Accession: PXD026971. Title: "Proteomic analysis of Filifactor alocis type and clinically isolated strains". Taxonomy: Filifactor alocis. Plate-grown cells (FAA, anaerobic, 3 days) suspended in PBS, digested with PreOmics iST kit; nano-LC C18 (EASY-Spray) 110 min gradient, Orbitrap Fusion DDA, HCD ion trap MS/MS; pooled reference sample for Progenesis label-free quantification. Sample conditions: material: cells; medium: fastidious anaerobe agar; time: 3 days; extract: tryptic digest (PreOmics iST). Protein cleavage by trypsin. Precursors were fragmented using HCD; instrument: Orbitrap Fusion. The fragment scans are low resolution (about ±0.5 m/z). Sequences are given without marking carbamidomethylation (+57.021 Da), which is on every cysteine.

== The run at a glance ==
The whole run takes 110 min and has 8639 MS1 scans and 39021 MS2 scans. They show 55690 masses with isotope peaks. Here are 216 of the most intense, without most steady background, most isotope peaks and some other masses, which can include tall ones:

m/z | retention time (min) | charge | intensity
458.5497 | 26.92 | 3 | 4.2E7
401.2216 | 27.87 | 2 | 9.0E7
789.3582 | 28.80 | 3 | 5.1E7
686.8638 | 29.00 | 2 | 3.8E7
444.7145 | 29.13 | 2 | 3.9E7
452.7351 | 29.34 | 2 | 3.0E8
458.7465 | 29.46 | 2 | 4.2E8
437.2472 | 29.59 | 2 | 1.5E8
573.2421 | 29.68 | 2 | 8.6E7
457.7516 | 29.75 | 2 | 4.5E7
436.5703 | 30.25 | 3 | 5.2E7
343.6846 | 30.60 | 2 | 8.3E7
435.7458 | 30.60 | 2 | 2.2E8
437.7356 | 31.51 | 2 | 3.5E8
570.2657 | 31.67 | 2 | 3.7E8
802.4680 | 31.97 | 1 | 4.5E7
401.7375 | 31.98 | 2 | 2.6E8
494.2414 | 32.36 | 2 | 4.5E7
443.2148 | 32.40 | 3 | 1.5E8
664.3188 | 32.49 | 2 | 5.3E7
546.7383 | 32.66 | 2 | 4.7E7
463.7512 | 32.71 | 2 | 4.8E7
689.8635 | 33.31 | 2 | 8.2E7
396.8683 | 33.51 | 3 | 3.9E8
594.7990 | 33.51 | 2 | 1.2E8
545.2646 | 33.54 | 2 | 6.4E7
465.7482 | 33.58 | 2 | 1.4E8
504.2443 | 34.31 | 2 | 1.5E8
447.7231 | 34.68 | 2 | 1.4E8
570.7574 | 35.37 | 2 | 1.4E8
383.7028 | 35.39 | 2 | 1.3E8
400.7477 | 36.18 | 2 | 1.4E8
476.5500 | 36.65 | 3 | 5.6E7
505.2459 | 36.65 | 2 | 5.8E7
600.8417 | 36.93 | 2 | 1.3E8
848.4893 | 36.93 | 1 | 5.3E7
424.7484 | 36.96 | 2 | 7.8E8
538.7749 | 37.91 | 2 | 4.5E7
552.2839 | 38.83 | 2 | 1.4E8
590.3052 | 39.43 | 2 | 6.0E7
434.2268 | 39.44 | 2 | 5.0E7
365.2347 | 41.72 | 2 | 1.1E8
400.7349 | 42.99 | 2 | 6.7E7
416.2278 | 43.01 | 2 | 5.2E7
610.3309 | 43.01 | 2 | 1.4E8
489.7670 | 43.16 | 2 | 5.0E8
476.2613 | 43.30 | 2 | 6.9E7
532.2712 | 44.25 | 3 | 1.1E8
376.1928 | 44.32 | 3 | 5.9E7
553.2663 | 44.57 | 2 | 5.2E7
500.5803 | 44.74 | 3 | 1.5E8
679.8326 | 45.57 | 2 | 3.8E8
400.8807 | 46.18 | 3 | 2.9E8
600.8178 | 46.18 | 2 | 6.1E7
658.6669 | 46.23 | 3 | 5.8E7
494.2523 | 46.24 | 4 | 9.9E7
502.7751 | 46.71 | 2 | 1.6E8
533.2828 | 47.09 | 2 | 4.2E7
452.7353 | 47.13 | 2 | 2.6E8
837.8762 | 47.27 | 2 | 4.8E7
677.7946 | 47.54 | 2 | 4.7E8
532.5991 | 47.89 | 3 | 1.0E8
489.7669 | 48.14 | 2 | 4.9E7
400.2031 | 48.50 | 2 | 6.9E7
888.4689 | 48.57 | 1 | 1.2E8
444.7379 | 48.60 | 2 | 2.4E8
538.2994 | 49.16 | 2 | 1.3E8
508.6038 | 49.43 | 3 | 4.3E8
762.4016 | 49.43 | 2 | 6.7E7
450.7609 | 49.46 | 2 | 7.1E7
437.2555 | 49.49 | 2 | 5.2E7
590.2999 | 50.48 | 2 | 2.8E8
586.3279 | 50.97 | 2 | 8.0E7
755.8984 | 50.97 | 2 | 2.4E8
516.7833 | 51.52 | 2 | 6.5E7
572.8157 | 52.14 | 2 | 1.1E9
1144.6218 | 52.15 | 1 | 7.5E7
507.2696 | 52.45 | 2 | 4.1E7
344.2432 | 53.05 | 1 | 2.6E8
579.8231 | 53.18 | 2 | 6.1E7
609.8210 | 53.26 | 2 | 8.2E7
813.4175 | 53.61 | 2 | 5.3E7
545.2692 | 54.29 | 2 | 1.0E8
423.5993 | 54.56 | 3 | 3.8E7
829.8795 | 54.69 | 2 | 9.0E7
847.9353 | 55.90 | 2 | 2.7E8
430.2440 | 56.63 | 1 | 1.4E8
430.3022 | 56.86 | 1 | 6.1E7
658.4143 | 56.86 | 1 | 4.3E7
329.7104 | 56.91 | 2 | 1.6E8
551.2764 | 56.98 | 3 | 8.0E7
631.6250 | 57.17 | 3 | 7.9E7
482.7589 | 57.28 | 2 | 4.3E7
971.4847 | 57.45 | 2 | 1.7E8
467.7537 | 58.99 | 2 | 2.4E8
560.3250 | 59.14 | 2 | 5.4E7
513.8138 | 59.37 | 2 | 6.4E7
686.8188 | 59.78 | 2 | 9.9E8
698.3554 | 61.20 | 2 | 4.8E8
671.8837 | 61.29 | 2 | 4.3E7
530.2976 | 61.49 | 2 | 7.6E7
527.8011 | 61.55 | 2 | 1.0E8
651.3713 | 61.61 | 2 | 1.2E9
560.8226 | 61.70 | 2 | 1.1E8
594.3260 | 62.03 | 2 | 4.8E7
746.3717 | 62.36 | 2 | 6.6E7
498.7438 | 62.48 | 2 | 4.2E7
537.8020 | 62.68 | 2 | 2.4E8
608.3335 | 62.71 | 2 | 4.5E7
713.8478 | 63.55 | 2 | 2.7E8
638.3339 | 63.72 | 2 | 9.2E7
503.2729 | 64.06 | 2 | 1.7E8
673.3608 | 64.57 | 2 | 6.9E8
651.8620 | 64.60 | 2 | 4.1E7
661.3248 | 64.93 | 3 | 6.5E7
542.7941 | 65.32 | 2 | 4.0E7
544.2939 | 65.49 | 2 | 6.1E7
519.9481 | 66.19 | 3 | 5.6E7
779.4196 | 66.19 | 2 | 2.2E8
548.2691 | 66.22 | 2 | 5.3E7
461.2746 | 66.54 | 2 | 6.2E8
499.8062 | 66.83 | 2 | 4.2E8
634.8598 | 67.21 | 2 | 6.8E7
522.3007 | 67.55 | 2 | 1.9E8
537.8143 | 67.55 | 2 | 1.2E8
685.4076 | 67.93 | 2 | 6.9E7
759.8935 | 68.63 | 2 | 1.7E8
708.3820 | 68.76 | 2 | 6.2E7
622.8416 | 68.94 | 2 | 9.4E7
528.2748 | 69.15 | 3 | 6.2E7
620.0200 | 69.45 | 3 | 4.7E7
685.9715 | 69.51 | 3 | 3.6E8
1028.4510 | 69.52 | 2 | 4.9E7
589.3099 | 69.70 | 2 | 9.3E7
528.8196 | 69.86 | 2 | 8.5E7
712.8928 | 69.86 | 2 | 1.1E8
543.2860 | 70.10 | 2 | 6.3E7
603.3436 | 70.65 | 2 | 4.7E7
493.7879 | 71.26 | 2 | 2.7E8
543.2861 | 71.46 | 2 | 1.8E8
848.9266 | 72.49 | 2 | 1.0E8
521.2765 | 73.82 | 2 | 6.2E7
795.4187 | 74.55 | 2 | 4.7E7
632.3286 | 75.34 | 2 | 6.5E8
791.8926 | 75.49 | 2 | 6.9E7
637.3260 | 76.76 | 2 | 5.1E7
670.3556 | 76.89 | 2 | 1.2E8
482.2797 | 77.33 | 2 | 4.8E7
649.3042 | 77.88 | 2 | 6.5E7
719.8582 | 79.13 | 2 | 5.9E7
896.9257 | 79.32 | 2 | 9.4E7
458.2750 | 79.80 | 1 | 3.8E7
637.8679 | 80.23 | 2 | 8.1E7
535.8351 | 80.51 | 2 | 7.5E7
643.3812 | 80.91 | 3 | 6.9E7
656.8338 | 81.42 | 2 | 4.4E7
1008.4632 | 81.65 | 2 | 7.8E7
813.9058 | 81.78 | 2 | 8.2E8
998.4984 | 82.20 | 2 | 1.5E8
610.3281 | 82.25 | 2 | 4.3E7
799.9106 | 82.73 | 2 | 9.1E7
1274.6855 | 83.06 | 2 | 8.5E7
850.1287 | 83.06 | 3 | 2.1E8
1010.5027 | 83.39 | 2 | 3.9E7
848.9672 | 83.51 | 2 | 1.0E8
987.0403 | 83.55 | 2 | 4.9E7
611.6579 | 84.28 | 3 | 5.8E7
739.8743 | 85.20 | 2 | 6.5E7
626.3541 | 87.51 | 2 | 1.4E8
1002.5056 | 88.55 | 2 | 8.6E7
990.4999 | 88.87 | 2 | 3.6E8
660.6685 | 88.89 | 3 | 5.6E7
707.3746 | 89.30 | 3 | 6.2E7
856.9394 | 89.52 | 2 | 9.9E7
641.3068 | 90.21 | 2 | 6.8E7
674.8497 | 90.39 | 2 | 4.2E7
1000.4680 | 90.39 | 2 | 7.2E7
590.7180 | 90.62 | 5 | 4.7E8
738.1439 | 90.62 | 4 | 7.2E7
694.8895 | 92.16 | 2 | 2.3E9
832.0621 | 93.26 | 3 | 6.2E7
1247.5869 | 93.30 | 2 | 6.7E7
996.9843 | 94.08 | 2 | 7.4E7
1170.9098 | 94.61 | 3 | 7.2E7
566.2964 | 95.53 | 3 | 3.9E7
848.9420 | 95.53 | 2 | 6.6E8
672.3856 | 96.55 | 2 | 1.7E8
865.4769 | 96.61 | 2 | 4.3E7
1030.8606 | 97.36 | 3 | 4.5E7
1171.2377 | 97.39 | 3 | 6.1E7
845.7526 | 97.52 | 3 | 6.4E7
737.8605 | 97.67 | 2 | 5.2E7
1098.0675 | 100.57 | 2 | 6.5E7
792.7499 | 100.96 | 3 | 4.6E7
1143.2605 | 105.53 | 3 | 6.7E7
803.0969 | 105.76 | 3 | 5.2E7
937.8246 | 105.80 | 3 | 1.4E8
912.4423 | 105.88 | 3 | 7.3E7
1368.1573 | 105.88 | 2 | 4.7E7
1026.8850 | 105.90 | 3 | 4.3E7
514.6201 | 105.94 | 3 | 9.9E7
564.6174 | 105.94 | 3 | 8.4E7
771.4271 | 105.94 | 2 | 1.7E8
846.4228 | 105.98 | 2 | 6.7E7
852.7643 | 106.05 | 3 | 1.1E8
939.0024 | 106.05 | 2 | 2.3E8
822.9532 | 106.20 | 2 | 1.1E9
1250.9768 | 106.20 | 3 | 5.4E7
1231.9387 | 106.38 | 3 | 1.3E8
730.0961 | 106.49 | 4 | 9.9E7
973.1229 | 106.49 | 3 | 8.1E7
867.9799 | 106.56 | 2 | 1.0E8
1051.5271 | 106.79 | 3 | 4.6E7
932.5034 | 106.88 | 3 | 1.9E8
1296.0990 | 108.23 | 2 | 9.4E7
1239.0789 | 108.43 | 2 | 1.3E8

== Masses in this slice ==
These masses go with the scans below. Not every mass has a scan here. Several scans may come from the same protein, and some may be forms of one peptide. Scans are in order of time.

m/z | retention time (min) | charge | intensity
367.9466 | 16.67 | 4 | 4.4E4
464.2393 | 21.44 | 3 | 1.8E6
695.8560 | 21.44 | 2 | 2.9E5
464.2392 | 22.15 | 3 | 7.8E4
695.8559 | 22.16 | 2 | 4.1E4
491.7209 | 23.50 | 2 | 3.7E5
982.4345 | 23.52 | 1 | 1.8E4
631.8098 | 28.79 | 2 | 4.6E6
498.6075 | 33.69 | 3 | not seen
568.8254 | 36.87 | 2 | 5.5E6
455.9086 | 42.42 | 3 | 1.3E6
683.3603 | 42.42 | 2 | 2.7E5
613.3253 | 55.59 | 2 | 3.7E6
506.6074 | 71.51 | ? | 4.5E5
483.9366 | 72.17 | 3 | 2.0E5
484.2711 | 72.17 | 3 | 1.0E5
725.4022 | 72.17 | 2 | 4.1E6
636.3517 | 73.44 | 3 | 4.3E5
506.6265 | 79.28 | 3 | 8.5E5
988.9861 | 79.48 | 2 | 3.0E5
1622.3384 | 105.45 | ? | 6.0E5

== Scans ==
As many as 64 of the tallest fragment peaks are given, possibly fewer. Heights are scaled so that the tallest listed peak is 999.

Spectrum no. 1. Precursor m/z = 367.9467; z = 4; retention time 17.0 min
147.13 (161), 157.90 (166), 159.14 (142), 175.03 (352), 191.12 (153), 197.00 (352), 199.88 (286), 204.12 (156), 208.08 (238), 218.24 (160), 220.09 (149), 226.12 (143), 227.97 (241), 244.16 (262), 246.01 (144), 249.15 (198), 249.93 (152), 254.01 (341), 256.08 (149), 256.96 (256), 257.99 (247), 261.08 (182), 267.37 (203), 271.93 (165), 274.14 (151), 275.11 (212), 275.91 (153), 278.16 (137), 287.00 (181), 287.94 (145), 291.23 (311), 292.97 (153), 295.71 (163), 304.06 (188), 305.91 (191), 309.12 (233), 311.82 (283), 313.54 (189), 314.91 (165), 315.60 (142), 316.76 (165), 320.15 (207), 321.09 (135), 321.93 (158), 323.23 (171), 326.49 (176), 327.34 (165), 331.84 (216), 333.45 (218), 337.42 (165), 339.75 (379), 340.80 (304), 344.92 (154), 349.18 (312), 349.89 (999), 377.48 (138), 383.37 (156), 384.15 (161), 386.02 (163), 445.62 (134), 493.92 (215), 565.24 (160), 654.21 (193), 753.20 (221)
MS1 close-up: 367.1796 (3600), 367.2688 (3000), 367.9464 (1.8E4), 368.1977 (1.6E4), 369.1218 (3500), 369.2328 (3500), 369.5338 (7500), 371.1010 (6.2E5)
Best hit: no reliable match

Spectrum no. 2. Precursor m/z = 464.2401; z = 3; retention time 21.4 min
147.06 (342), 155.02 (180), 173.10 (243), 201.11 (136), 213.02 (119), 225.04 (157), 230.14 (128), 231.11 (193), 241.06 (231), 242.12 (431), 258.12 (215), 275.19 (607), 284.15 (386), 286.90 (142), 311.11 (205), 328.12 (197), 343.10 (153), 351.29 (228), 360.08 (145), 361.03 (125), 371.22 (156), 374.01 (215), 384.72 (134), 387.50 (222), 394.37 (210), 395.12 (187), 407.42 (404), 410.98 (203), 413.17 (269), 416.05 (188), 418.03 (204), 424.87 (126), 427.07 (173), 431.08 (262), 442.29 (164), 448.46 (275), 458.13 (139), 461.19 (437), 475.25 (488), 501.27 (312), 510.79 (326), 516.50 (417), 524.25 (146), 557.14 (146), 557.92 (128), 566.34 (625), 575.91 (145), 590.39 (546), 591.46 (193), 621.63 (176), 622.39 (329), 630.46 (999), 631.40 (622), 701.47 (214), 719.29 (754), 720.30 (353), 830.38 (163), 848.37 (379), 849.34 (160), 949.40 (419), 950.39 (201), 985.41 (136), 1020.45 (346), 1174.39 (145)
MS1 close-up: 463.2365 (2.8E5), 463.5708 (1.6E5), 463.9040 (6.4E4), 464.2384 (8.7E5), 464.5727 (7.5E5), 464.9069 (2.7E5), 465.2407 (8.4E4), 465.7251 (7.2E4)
Best hit: IQEATEEESVKK [very high]
Protein: Electron transfer flavoprotein small subunit (HMPREF0389_01597, D6GU07)
Explained peaks: y1 147.06, y2 275.19, y4 461.19, y4^2 231.11, y5 590.39, y6 719.29, y6^2 360.08, y7 848.37, y7^2 424.87, y8 949.40, y8^2 475.25, y9 1020.45, y9^2 510.79, b2 242.12, b3 371.22, b4 442.29, y2-NH3 258.12, y6-H2O^2 351.29, y7-H2O 830.38, b2-NH3 225.04, a3 343.10, y5+i 591.46, y6+i 720.30, y7+i 849.34, y8+i 950.39

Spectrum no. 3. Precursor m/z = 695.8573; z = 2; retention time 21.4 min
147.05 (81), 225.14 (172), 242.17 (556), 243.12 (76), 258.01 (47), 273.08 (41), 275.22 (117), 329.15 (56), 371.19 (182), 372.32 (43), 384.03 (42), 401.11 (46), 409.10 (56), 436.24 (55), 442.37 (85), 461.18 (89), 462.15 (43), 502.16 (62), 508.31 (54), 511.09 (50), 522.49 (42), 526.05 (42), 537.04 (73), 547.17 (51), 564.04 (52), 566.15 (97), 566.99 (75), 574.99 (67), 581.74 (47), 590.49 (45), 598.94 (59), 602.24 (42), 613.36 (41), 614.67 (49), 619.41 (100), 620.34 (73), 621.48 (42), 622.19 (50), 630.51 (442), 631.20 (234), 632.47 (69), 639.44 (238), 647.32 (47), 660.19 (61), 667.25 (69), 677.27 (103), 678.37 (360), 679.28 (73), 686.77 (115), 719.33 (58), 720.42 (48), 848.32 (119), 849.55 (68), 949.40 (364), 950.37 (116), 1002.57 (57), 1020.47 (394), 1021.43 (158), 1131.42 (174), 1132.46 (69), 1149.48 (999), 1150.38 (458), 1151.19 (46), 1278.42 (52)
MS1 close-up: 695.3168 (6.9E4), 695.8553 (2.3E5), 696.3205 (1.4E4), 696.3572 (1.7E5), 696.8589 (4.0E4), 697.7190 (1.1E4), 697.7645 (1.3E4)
Same neutral mass as scan 2, in a different charge state and at about the same time. Recurring here: that scan's y1, y2, y4, y5, y6, y7, y8 and y9.
Best hit: IQEATEEESVKK [very high]
Protein: Electron transfer flavoprotein small subunit (HMPREF0389_01597, D6GU07)
Explained peaks: y1 147.05, y2 275.22, y4 461.18, y5 590.49, y6 719.33, y7 848.32, y8 949.40, y9 1020.47, y10 1149.48, y11^2 639.44, b2 242.17, b3 371.19, b4 442.37, y9-H2O 1002.57, y10-H2O 1131.42, y10-H2O^2 566.15, y11-H2O^2 630.51, b2-NH3 225.14, b5-NH3 526.05, parent-H2O^2 686.77, b3+i 372.32, y8+i 950.37, y9+i 1021.43, y10+i 1150.38

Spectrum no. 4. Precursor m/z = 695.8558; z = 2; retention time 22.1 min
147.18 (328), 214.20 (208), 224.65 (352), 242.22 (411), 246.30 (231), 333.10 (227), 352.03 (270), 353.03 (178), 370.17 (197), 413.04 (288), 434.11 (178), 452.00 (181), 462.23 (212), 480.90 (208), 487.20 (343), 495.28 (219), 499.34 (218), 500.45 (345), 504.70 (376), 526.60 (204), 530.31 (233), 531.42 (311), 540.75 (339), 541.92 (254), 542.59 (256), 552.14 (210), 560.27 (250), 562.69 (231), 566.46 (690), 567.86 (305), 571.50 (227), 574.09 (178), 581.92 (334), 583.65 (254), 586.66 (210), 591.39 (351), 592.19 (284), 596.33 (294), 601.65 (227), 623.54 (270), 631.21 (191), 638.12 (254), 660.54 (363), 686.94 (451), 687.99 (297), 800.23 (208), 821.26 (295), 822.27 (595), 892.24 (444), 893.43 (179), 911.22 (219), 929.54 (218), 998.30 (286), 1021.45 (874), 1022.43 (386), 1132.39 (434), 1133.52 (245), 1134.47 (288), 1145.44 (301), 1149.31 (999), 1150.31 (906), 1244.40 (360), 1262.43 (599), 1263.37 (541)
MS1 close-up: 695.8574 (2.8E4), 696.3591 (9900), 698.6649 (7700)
Best hit: KIQEATEEESVK [very high]
Protein: Electron transfer flavoprotein small subunit (HMPREF0389_01597, D6GU07)
Explained peaks: y1 147.18, y2 246.30, y3 333.10, y4 462.23, y5 591.39, y7 821.26, y8 892.24, y9 1021.45, y10 1149.31, y11 1262.43, b2 242.22, b3 370.17, b4 499.34, b7 800.23, b8 929.54, b10 1145.44, b11 1244.40, y5-NH3 574.09, b5-H2O 552.14, b8-H2O 911.22, a2 214.20, parent-H2O^2 686.94, y8+i 893.43, y9+i 1022.43, y10+i 1150.31, y11+i 1263.37

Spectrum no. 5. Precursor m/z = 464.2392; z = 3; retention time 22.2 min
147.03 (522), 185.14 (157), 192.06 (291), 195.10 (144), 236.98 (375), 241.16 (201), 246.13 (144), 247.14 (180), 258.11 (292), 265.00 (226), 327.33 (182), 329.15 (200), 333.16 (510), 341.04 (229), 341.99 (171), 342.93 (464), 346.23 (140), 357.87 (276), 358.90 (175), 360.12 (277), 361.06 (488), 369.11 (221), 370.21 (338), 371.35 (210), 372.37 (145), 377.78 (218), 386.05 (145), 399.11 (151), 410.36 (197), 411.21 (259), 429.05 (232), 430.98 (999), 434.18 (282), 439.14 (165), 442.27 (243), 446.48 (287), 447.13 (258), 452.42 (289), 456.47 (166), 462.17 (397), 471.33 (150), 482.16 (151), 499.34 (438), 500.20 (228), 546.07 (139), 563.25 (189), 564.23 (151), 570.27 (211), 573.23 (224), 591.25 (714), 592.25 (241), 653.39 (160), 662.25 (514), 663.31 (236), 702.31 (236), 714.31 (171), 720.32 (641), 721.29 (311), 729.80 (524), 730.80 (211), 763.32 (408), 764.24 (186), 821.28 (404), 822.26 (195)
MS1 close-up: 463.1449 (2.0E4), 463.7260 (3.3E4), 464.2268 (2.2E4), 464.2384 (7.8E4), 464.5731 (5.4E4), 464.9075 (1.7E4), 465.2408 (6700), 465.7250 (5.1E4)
The same neutral mass as scan 4, at another charge and at about the same time. Recurring here: scan 4's b3, b4, y1, y2, y3, y4, y5 and y7.
Best hit: KIQEATEEESVK [very high]
Protein: Electron transfer flavoprotein small subunit (HMPREF0389_01597, D6GU07)
Explained peaks: y1 147.03, y2 246.13, y3 333.16, y4 462.17, y5 591.25, y6 720.32, y6^2 361.06, y7 821.28, y7^2 411.21, y8^2 447.13, b3 370.21, b4 499.34, b5 570.27, b6-H2O^2 327.33, b10^2 or y5-H2O 573.23, y5+i 592.25, y6+i 721.29, y7+i 822.26

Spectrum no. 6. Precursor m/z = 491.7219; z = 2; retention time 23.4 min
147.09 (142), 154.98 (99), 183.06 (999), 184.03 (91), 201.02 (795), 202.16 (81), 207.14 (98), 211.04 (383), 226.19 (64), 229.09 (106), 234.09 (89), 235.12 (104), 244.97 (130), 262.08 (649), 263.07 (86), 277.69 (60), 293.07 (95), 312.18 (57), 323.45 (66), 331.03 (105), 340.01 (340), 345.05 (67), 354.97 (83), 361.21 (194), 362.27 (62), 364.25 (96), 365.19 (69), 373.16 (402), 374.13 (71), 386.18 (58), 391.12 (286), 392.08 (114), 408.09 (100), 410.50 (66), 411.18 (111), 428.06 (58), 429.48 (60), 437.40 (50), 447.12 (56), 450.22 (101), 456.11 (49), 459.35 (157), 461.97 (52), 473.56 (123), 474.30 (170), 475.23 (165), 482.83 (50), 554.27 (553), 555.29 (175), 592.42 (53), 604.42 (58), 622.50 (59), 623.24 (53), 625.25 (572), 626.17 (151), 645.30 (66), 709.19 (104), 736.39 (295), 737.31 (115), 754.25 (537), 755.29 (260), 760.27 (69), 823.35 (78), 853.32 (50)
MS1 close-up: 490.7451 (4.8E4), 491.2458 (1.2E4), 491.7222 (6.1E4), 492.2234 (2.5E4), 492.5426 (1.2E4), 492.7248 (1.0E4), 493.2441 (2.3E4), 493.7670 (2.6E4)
Best hit: EVEAYEDK [very high]
Protein: Electron transfer flavoprotein small subunit (HMPREF0389_01597, D6GU07)
Explained peaks: y1 147.09, y2 262.08, y3 391.12, y4 554.27, y4^2 277.69, y5 625.25, y6 754.25, y7 853.32, b2 229.09, y3-H2O 373.16, b2-H2O 211.04, b4-H2O 411.18, a2 201.02, parent-H2O^2 482.83, y4+i 555.29, y5+i 626.17, y6+i 755.29

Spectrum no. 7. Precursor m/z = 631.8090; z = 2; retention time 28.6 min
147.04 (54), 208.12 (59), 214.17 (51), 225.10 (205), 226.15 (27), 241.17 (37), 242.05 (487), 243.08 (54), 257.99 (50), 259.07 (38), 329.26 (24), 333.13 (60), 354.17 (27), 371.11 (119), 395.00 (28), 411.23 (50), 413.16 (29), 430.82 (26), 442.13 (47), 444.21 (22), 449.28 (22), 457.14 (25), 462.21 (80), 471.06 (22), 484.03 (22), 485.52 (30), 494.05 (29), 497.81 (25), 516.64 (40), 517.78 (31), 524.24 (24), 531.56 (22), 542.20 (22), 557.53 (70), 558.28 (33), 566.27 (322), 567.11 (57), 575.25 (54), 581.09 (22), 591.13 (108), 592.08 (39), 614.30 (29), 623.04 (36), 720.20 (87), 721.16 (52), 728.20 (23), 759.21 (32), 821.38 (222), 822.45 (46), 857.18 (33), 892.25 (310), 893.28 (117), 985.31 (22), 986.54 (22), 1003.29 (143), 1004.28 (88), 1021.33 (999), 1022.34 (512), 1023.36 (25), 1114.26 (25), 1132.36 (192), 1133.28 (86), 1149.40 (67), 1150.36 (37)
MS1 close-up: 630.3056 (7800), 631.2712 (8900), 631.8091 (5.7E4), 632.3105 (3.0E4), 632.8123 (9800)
Against scan 5, this peptide measures about 128.09 Da lighter. The peaks in common include that scan's y1, y3, y4, y5, y6, y7 and y7^2. Moved by the same mass: that scan's b3 to 242.05 (b2 here), b4 to 371.11 (b3 here), b5 to 442.13 (b4 here).
Best hit: IQEATEEESVK [very high]
Protein: Electron transfer flavoprotein small subunit (HMPREF0389_01597, D6GU07)
Explained peaks: y1 147.04, y3 333.13, y4 462.21, y5 591.13, y6 720.20, y7 821.38, y7^2 411.23, y8 892.25, y9 1021.33, y10 1149.40, y10^2 575.25, b2 242.05, b3 371.11, b4 442.13, y4-H2O 444.21, y9-H2O 1003.29, y10-NH3 1132.36, y10-H2O^2 566.27, b2-NH3 225.10, b3-NH3 354.17, a2 214.17, y5+i 592.08, y6+i 721.16, y7+i 822.45, y8+i 893.28, y9-H2O+i 1004.28, y9+i 1022.34, y10-NH3+i 1133.28, y10+i 1150.36

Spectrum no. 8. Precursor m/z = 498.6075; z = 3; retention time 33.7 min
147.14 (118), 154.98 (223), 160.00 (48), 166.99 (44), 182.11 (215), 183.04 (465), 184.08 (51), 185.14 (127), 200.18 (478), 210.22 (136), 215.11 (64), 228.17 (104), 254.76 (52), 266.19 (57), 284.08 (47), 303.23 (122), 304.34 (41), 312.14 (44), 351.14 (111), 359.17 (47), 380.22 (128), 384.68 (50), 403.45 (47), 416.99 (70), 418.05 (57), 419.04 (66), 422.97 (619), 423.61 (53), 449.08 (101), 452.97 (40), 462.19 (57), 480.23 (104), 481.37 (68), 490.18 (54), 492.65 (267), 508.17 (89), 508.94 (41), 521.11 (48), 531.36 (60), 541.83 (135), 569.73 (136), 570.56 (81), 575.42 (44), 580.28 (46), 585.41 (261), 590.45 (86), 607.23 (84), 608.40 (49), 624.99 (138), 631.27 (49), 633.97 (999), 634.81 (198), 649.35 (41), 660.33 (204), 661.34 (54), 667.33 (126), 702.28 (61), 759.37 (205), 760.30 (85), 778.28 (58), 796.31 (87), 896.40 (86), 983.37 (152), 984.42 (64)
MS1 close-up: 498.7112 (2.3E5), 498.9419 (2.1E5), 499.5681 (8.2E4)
Best hit: QVPSVSHVEIDRK [very high]
Protein: Electron transfer flavoprotein small subunit (HMPREF0389_01597, D6GU07)
Explained peaks: y1 147.14, y2 303.23, y4 531.36, y4^2 266.19, y5 660.33, y6 759.37, y6^2 380.22, y7 896.40, y7^2 449.08, y8 983.37, y9^2 541.83, y10^2 585.41, y11^2 633.97, y11^3 422.97, b2 228.17, y11-H2O^2 624.99, b6-H2O 580.28, b7-H2O^2 359.17, a2 200.18, y5+i 661.34, y6+i 760.30, y8+i 984.42

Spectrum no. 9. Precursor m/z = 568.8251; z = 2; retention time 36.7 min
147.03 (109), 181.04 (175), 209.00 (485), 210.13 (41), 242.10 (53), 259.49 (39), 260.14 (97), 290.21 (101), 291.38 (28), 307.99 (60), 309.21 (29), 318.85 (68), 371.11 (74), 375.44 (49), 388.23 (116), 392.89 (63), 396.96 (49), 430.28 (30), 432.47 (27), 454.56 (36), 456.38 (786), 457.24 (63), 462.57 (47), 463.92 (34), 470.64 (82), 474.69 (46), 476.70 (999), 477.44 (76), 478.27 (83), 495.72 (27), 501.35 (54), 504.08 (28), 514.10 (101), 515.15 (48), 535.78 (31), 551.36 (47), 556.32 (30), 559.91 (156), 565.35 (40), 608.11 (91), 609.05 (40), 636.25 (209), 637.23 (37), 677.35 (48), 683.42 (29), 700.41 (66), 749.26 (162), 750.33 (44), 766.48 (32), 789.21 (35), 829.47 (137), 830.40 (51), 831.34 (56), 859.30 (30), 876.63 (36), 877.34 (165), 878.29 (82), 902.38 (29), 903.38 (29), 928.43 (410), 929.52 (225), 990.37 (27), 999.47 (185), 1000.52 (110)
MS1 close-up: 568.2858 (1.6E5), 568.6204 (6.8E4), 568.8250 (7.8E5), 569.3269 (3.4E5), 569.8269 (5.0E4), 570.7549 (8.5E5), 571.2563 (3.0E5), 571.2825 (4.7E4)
Best hit: HAVEQALQLK [very high]
Protein: Electron transfer flavoprotein small subunit (HMPREF0389_01597, D6GU07)
Explained peaks: y1 147.03, y2 260.14, y3 388.23, y4 501.35, y6 700.41, y7 829.47, y8 928.43, y9 999.47, b2 209.00, b3 307.99, b6 636.25, b7 749.26, b8 877.34, b9 990.37, y2-H2O 242.10, y3-NH3 371.11, y6-NH3 683.42, b3-H2O 290.21, b8-H2O 859.30, a2 181.04, parent-H2O^2 559.91, b6+i 637.23, b7+i 750.33, y7+i 830.40, b8+i 878.29, y8+i 929.52, y9+i 1000.52

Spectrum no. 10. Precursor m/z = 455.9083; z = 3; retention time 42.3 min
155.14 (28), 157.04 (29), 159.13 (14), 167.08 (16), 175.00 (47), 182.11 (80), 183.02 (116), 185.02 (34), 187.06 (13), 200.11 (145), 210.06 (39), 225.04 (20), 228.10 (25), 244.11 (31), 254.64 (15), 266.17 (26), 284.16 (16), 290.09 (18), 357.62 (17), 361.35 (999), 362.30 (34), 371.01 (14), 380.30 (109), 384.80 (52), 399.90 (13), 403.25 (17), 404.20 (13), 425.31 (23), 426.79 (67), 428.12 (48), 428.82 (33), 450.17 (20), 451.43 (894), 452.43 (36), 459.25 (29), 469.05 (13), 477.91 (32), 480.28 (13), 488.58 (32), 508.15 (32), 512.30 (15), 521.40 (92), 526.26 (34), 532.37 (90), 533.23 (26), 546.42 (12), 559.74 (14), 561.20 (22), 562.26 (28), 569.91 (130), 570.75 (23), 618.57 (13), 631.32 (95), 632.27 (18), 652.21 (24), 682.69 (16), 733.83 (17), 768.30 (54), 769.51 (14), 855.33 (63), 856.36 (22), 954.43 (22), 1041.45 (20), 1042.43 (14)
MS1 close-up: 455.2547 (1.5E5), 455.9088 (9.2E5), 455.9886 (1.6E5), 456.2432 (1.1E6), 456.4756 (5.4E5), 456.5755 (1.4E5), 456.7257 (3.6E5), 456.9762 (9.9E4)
Compared with scan 8, the neutral mass is about 128.10 Da lighter. The peaks in common include that scan's b2. Shifted by that mass, divided by the ion's charge: that scan's y2 to 175.00 (y1 here), y5 to 532.37 (y4 here), y6 to 631.32 (y5 here), y7 to 768.30 (y6 here), y7^2 to 384.80 (y6^2 here).
Best hit: QVPSVSHVEIDR [very high]
Protein: Electron transfer flavoprotein small subunit (HMPREF0389_01597, D6GU07)
Explained peaks: y1 175.00, y4 532.37, y5 631.32, y6 768.30, y6^2 384.80, y7 855.33, y7^2 428.12, y8 954.43, y8^2 477.91, y9 1041.45, y9^2 521.40, y10^2 569.91, y10^3 380.30, b2 228.10, y1-H2O 157.04, b2-H2O 210.06, a2 200.11, y4+i 533.23, y5+i 632.27, y7+i 856.36, y9+i 1042.43

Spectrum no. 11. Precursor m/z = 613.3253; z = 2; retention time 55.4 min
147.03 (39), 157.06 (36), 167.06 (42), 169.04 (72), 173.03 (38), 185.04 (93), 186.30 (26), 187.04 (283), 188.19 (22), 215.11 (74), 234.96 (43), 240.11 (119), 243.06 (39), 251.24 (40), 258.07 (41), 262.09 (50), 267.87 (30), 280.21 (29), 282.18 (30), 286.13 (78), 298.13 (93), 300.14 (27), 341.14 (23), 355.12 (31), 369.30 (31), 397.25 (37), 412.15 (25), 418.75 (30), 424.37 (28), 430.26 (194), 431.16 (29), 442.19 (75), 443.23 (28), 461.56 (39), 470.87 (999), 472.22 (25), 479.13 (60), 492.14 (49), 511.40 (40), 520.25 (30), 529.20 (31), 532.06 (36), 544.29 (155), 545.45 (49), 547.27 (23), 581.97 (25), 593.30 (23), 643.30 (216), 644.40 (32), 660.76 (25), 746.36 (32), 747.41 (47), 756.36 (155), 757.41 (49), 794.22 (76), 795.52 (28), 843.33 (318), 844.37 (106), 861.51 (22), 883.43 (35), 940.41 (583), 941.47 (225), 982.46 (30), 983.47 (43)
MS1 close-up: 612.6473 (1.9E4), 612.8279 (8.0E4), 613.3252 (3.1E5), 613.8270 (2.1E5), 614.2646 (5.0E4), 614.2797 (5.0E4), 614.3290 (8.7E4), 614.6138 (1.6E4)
Best hit: EGVPSIVNPADK [very high]
Protein: Electron transfer flavoprotein small subunit (HMPREF0389_01597, D6GU07)
Explained peaks: y1 147.03, y2 262.09, y4 430.26, y5 544.29, y6 643.30, y7 756.36, y8 843.33, y9 940.41, y9^2 470.87, y10^2 520.25, b2 187.04, b3 286.13, y4-H2O 412.15, b2-H2O 169.04, a3 258.07, a4 355.12, a5 442.19, y4+i 431.16, y5+i 545.45, y6+i 644.40, y7+i 757.41, y8+i 844.37, y9+i 941.47

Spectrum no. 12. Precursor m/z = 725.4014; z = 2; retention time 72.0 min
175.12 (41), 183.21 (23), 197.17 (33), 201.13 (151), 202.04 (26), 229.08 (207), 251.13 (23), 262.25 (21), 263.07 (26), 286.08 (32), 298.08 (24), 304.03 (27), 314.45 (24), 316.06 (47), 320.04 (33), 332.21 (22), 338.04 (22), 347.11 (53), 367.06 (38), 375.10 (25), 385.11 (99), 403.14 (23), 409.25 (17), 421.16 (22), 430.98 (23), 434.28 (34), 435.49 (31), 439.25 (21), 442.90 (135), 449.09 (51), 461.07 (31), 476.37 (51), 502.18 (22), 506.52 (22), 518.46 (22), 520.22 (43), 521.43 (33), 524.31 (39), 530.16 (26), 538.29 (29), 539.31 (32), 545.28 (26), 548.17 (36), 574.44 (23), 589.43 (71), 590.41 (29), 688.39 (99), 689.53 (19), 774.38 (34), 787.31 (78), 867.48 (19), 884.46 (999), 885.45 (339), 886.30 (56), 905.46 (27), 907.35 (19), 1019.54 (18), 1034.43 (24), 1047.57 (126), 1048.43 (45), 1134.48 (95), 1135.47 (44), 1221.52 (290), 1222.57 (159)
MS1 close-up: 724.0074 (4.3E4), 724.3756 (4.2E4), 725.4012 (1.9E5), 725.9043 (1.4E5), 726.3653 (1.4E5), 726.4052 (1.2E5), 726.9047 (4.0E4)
Best hit: VESSYPVVLTISR [very high]
Protein: Electron transfer flavoprotein small subunit (HMPREF0389_01597, D6GU07)
Explained peaks: y1 175.12, y2 262.25, y4 476.37, y5 589.43, y6 688.39, y7 787.31, y8 884.46, y8^2 442.90, y9 1047.57, y9^2 524.31, y10 1134.48, y11 1221.52, b2 229.08, b3 316.06, b4 403.14, y8-NH3 867.48, b3-H2O 298.08, b4-H2O 385.11, b5-H2O 548.17, a2 201.13, a5 538.29, y5+i 590.41, y6+i 689.53, y8+i 885.45, y9+i 1048.43, y10+i 1135.47, y11+i 1222.57

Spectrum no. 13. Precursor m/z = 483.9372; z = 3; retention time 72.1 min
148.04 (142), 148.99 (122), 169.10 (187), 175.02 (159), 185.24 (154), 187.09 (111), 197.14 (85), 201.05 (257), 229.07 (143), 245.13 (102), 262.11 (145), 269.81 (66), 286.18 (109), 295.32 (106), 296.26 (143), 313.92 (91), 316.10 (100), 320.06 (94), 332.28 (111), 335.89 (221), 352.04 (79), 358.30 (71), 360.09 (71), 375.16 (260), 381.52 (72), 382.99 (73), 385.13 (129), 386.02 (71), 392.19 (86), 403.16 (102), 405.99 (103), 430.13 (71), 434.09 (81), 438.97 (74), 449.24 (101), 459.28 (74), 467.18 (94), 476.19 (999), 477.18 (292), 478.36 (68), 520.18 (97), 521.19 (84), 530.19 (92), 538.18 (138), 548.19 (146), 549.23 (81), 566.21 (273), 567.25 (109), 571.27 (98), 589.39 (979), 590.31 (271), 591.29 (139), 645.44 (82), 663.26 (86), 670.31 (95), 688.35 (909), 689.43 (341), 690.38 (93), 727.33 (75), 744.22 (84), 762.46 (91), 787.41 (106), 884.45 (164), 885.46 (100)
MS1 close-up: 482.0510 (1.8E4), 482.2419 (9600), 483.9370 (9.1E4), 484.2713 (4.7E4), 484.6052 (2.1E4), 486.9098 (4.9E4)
Same neutral mass as scan 12, in a different charge state and at about the same time. Recurring here: that scan's b4, y1, y2, y4, y5, y6, y7 and y8.
Best hit: VESSYPVVLTISR [very high]
Protein: Electron transfer flavoprotein small subunit (HMPREF0389_01597, D6GU07)
Explained peaks: y1 175.02, y2 262.11, y3 375.16, y4 476.19, y5 589.39, y5^2 295.32, y6 688.35, y7 787.41, y8 884.45, b2 229.07, b3 316.10, b4 403.16, b5 566.21, b6 663.26, b6^2 332.28, b7^2 381.52, y4-NH3 459.28, y5-H2O 571.27, b5-H2O 548.19, a2 201.05, b4-H2O or y7-H2O^2 385.13, b10^2 or a5 538.18, y4+i 477.18, b5+i 567.25, y5+i 590.31, y6+i 689.43, y8+i 885.46

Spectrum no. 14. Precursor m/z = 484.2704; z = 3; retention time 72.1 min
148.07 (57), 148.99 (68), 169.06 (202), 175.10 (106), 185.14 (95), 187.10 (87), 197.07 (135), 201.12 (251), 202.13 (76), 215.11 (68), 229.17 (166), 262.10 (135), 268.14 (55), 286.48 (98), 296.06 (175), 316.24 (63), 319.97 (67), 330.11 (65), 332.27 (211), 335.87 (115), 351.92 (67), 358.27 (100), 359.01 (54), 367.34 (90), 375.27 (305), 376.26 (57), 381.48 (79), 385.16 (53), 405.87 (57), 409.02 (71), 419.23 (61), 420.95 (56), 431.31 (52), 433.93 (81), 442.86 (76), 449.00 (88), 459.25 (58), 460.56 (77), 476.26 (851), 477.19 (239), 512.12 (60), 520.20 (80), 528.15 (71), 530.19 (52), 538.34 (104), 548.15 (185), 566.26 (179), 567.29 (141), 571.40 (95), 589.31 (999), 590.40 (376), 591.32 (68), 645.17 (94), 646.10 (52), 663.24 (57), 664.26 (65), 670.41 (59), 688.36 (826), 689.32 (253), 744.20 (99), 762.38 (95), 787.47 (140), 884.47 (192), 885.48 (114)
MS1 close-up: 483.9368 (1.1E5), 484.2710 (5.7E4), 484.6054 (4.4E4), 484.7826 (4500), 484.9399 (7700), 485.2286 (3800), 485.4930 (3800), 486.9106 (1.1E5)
Best hit: VESSYPVVLTISR picked at isotope +1 [very high]
Protein: Electron transfer flavoprotein small subunit (HMPREF0389_01597, D6GU07)
Explained peaks: y1 175.10, y2 262.10, y3 375.27, y4 476.26, y5 589.31, y6 688.36, y7 787.47, y8 884.47, y8^2 442.86, b2 229.17, b3 316.24, b5 566.26, b6 663.24, b6^2 332.27, b7 762.38, b8^2 431.31, b10^2 538.34, y4-NH3 459.25, y5-H2O 571.40, y6-H2O 670.41, y6-H2O^2 335.87, y8-H2O^2 433.93, b5-H2O 548.15, a2 201.12, y3+i 376.26, y4+i 477.19, y5+i 590.40, y6+i 689.32, y8+i 885.48

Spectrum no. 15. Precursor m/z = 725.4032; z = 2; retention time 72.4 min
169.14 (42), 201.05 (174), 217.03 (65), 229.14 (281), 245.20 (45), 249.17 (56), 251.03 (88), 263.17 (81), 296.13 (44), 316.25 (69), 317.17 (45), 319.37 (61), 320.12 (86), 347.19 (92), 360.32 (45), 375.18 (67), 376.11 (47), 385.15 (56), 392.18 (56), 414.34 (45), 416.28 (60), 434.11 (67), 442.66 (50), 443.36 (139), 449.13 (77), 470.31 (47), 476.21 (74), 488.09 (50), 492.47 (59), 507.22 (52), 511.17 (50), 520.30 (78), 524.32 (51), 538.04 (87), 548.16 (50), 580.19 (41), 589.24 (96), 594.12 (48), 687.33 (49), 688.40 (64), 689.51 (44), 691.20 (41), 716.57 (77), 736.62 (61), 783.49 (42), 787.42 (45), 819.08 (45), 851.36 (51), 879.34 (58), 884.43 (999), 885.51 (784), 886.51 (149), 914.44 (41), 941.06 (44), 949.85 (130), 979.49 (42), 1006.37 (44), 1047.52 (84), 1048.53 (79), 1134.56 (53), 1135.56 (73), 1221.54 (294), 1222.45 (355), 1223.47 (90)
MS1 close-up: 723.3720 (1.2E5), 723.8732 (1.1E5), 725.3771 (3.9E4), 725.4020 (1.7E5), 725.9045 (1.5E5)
The same neutral mass as scan 13, in a different charge state and at about the same time. The peaks in common include scan 13's b2, y4, y5, y6, y7 and y8.
Best hit: VESSYPVVLTISR [very high]
Protein: Electron transfer flavoprotein small subunit (HMPREF0389_01597, D6GU07)
Explained peaks: y4 476.21, y5 589.24, y6 688.40, y7 787.42, y8 884.43, y8^2 442.66, y9 1047.52, y9^2 524.32, y10 1134.56, y11 1221.54, b2 229.14, b5-H2O 548.16, a2 201.05, a5 538.04

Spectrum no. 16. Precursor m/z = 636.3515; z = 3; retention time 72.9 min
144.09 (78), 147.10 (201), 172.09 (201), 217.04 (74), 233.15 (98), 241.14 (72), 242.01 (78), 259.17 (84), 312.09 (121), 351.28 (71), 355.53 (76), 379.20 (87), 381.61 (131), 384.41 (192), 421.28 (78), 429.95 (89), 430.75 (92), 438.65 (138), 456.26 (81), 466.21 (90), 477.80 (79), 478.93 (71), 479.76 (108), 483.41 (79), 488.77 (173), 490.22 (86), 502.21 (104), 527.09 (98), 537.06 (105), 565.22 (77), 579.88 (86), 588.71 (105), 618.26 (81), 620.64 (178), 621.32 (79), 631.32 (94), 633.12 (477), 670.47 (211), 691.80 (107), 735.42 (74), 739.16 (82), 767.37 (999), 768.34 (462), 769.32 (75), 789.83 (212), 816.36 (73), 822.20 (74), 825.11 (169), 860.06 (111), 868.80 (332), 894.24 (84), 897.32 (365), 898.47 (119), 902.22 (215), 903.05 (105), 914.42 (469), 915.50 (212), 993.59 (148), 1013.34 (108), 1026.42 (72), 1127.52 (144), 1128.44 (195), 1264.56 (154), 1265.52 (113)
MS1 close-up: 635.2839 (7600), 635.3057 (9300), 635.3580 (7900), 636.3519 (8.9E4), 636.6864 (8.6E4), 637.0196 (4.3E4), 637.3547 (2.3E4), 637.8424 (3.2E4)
Best hit: NGSATIVHNVFPPALLEK [very high]
Protein: Electron transfer flavoprotein small subunit (HMPREF0389_01597, D6GU07)
Explained peaks: y1 147.10, y4 502.21, y6 670.47, y7 767.37, y7^2 384.41, y8 914.42, y10 1127.52, y11 1264.56, y11^2 633.12, y13^2 739.16, y14^2 789.83, y15^2 825.11, y16^2 868.80, y17^2 897.32, b2 172.09, b9 894.24, b10 993.59, b3-H2O 241.14, b3-NH3 242.01, b4-H2O 312.09, b9-H2O^2 438.65, a2 144.09, b3 or y2-NH3 259.17, y7+i 768.34, y8+i 915.50, y11+i 1265.52

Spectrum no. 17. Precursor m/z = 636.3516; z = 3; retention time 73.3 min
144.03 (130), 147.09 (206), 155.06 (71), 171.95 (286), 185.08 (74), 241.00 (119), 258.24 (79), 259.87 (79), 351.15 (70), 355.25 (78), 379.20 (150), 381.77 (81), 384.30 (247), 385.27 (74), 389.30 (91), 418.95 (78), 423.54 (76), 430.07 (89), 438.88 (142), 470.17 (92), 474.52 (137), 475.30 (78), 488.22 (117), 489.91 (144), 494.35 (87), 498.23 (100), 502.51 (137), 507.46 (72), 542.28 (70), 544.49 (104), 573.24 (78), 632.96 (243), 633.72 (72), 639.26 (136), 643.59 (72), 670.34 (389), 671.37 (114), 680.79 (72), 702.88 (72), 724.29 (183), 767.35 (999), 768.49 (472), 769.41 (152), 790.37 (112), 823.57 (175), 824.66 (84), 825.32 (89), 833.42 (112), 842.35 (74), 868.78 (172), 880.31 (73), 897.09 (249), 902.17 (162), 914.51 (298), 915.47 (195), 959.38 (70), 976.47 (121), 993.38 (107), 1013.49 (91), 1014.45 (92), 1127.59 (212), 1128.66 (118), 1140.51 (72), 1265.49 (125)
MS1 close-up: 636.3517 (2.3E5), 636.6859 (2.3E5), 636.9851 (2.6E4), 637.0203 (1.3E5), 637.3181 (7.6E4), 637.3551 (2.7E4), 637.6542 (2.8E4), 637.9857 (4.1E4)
Same precursor as scan 16 and at about the same time. Shared peaks include scan 16's y7, y7^2, y8, y10, y11^2, y15^2, y16^2 and y17^2.
Best hit: NGSATIVHNVFPPALLEK [very high]
Protein: Electron transfer flavoprotein small subunit (HMPREF0389_01597, D6GU07)
Explained peaks: y1 147.09, y3 389.30, y5 573.24, y6 670.34, y7 767.35, y7^2 384.30, y8 914.51, y9 1013.49, y9^2 507.46, y10 1127.59, y11^2 632.96, y15^2 825.32, y16^2 868.78, y17^2 897.09, b2 171.95, b10 993.38, b11 1140.51, y2-H2O 258.24, y9-H2O^2 498.23, b2-NH3 155.06, b3-H2O 241.00, b9-H2O^2 438.88, b10-NH3 976.47, b10-H2O^2 488.22, a2 144.03, y6+i 671.37, y7+i 768.49, y8+i 915.47, y10+i 1128.66

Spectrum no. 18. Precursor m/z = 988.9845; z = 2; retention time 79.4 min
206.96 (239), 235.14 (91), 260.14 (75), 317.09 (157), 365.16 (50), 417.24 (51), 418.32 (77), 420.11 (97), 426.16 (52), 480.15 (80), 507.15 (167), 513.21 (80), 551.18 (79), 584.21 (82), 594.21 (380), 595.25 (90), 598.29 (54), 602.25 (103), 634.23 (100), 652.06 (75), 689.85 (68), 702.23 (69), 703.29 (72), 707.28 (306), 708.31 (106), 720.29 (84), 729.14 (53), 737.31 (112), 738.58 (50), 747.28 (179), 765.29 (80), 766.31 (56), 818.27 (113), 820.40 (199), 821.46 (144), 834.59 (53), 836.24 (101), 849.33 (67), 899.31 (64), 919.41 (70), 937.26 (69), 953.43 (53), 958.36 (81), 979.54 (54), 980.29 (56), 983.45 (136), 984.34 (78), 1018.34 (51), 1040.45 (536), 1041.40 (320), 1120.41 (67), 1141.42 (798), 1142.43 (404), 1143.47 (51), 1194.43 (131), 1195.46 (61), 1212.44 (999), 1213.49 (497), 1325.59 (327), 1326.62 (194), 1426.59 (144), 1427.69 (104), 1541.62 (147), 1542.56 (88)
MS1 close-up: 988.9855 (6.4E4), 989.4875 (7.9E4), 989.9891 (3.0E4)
Best hit: AYGGSDTLATGYILSSCIK [very high]
Protein: Electron transfer flavoprotein small subunit (HMPREF0389_01597, D6GU07)
Explained peaks: y2 260.14, y3 420.11, y4 507.15, y5 594.21, y6 707.28, y7 820.40, y8 983.45, y9 1040.45, y10 1141.42, y11 1212.44, y12 1325.59, y13 1426.59, y14 1541.62, y18^2 953.43, b2 235.14, b6 551.18, b7 652.06, b8 765.29, b9 836.24, b10 937.26, y11-H2O 1194.43, b7-H2O 634.23, b8-H2O 747.28, b9-H2O 818.27, b10-H2O 919.41, a2 206.96, a8 737.31, y5+i 595.25, y6+i 708.31, y8+i 984.34, y9+i 1041.40, y10+i 1142.43, y11+i 1213.49, y12+i 1326.62, y13+i 1427.69, y14+i 1542.56

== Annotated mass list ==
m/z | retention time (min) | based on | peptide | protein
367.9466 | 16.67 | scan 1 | unassigned | -
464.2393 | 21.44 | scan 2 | IQEATEEESVKK | Electron transfer flavoprotein small subunit (D6GU07)
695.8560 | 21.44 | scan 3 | IQEATEEESVKK | Electron transfer flavoprotein small subunit (D6GU07)
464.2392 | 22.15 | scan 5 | KIQEATEEESVK | Electron transfer flavoprotein small subunit (D6GU07)
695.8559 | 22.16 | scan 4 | KIQEATEEESVK | Electron transfer flavoprotein small subunit (D6GU07)
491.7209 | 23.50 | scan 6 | EVEAYEDK | Electron transfer flavoprotein small subunit (D6GU07)
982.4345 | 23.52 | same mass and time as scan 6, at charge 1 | EVEAYEDK | Electron transfer flavoprotein small subunit (D6GU07)
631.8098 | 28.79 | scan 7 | IQEATEEESVK | Electron transfer flavoprotein small subunit (D6GU07)
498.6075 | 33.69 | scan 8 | QVPSVSHVEIDRK | Electron transfer flavoprotein small subunit (D6GU07)
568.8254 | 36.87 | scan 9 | HAVEQALQLK | Electron transfer flavoprotein small subunit (D6GU07)
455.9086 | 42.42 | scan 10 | QVPSVSHVEIDR | Electron transfer flavoprotein small subunit (D6GU07)
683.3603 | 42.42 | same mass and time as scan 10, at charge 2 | QVPSVSHVEIDR | Electron transfer flavoprotein small subunit (D6GU07)
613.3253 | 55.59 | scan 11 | EGVPSIVNPADK | Electron transfer flavoprotein small subunit (D6GU07)
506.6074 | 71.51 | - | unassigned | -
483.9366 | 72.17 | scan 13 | VESSYPVVLTISR | Electron transfer flavoprotein small subunit (D6GU07)
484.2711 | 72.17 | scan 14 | VESSYPVVLTISR picked at isotope +1 | Electron transfer flavoprotein small subunit (D6GU07)
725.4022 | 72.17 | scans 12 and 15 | VESSYPVVLTISR | Electron transfer flavoprotein small subunit (D6GU07)
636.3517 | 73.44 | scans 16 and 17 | NGSATIVHNVFPPALLEK | Electron transfer flavoprotein small subunit (D6GU07)
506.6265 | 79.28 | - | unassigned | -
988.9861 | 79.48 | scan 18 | AYGGSDTLATGYILSSCIK | Electron transfer flavoprotein small subunit (D6GU07)
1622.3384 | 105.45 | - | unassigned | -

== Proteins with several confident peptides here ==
- Scans 2, 3, 4, 5, 6, 7, 8, 9, 10, 11, 12, 13, 14, 15, 16, 17 and 18: 11 peptides of Electron transfer flavoprotein small subunit (HMPREF0389_01597, D6GU07). These scans cover residues 9-21, 28-49, 88-106, 146-153, 167-179, 218-235 and 238-250 of its 262 residues.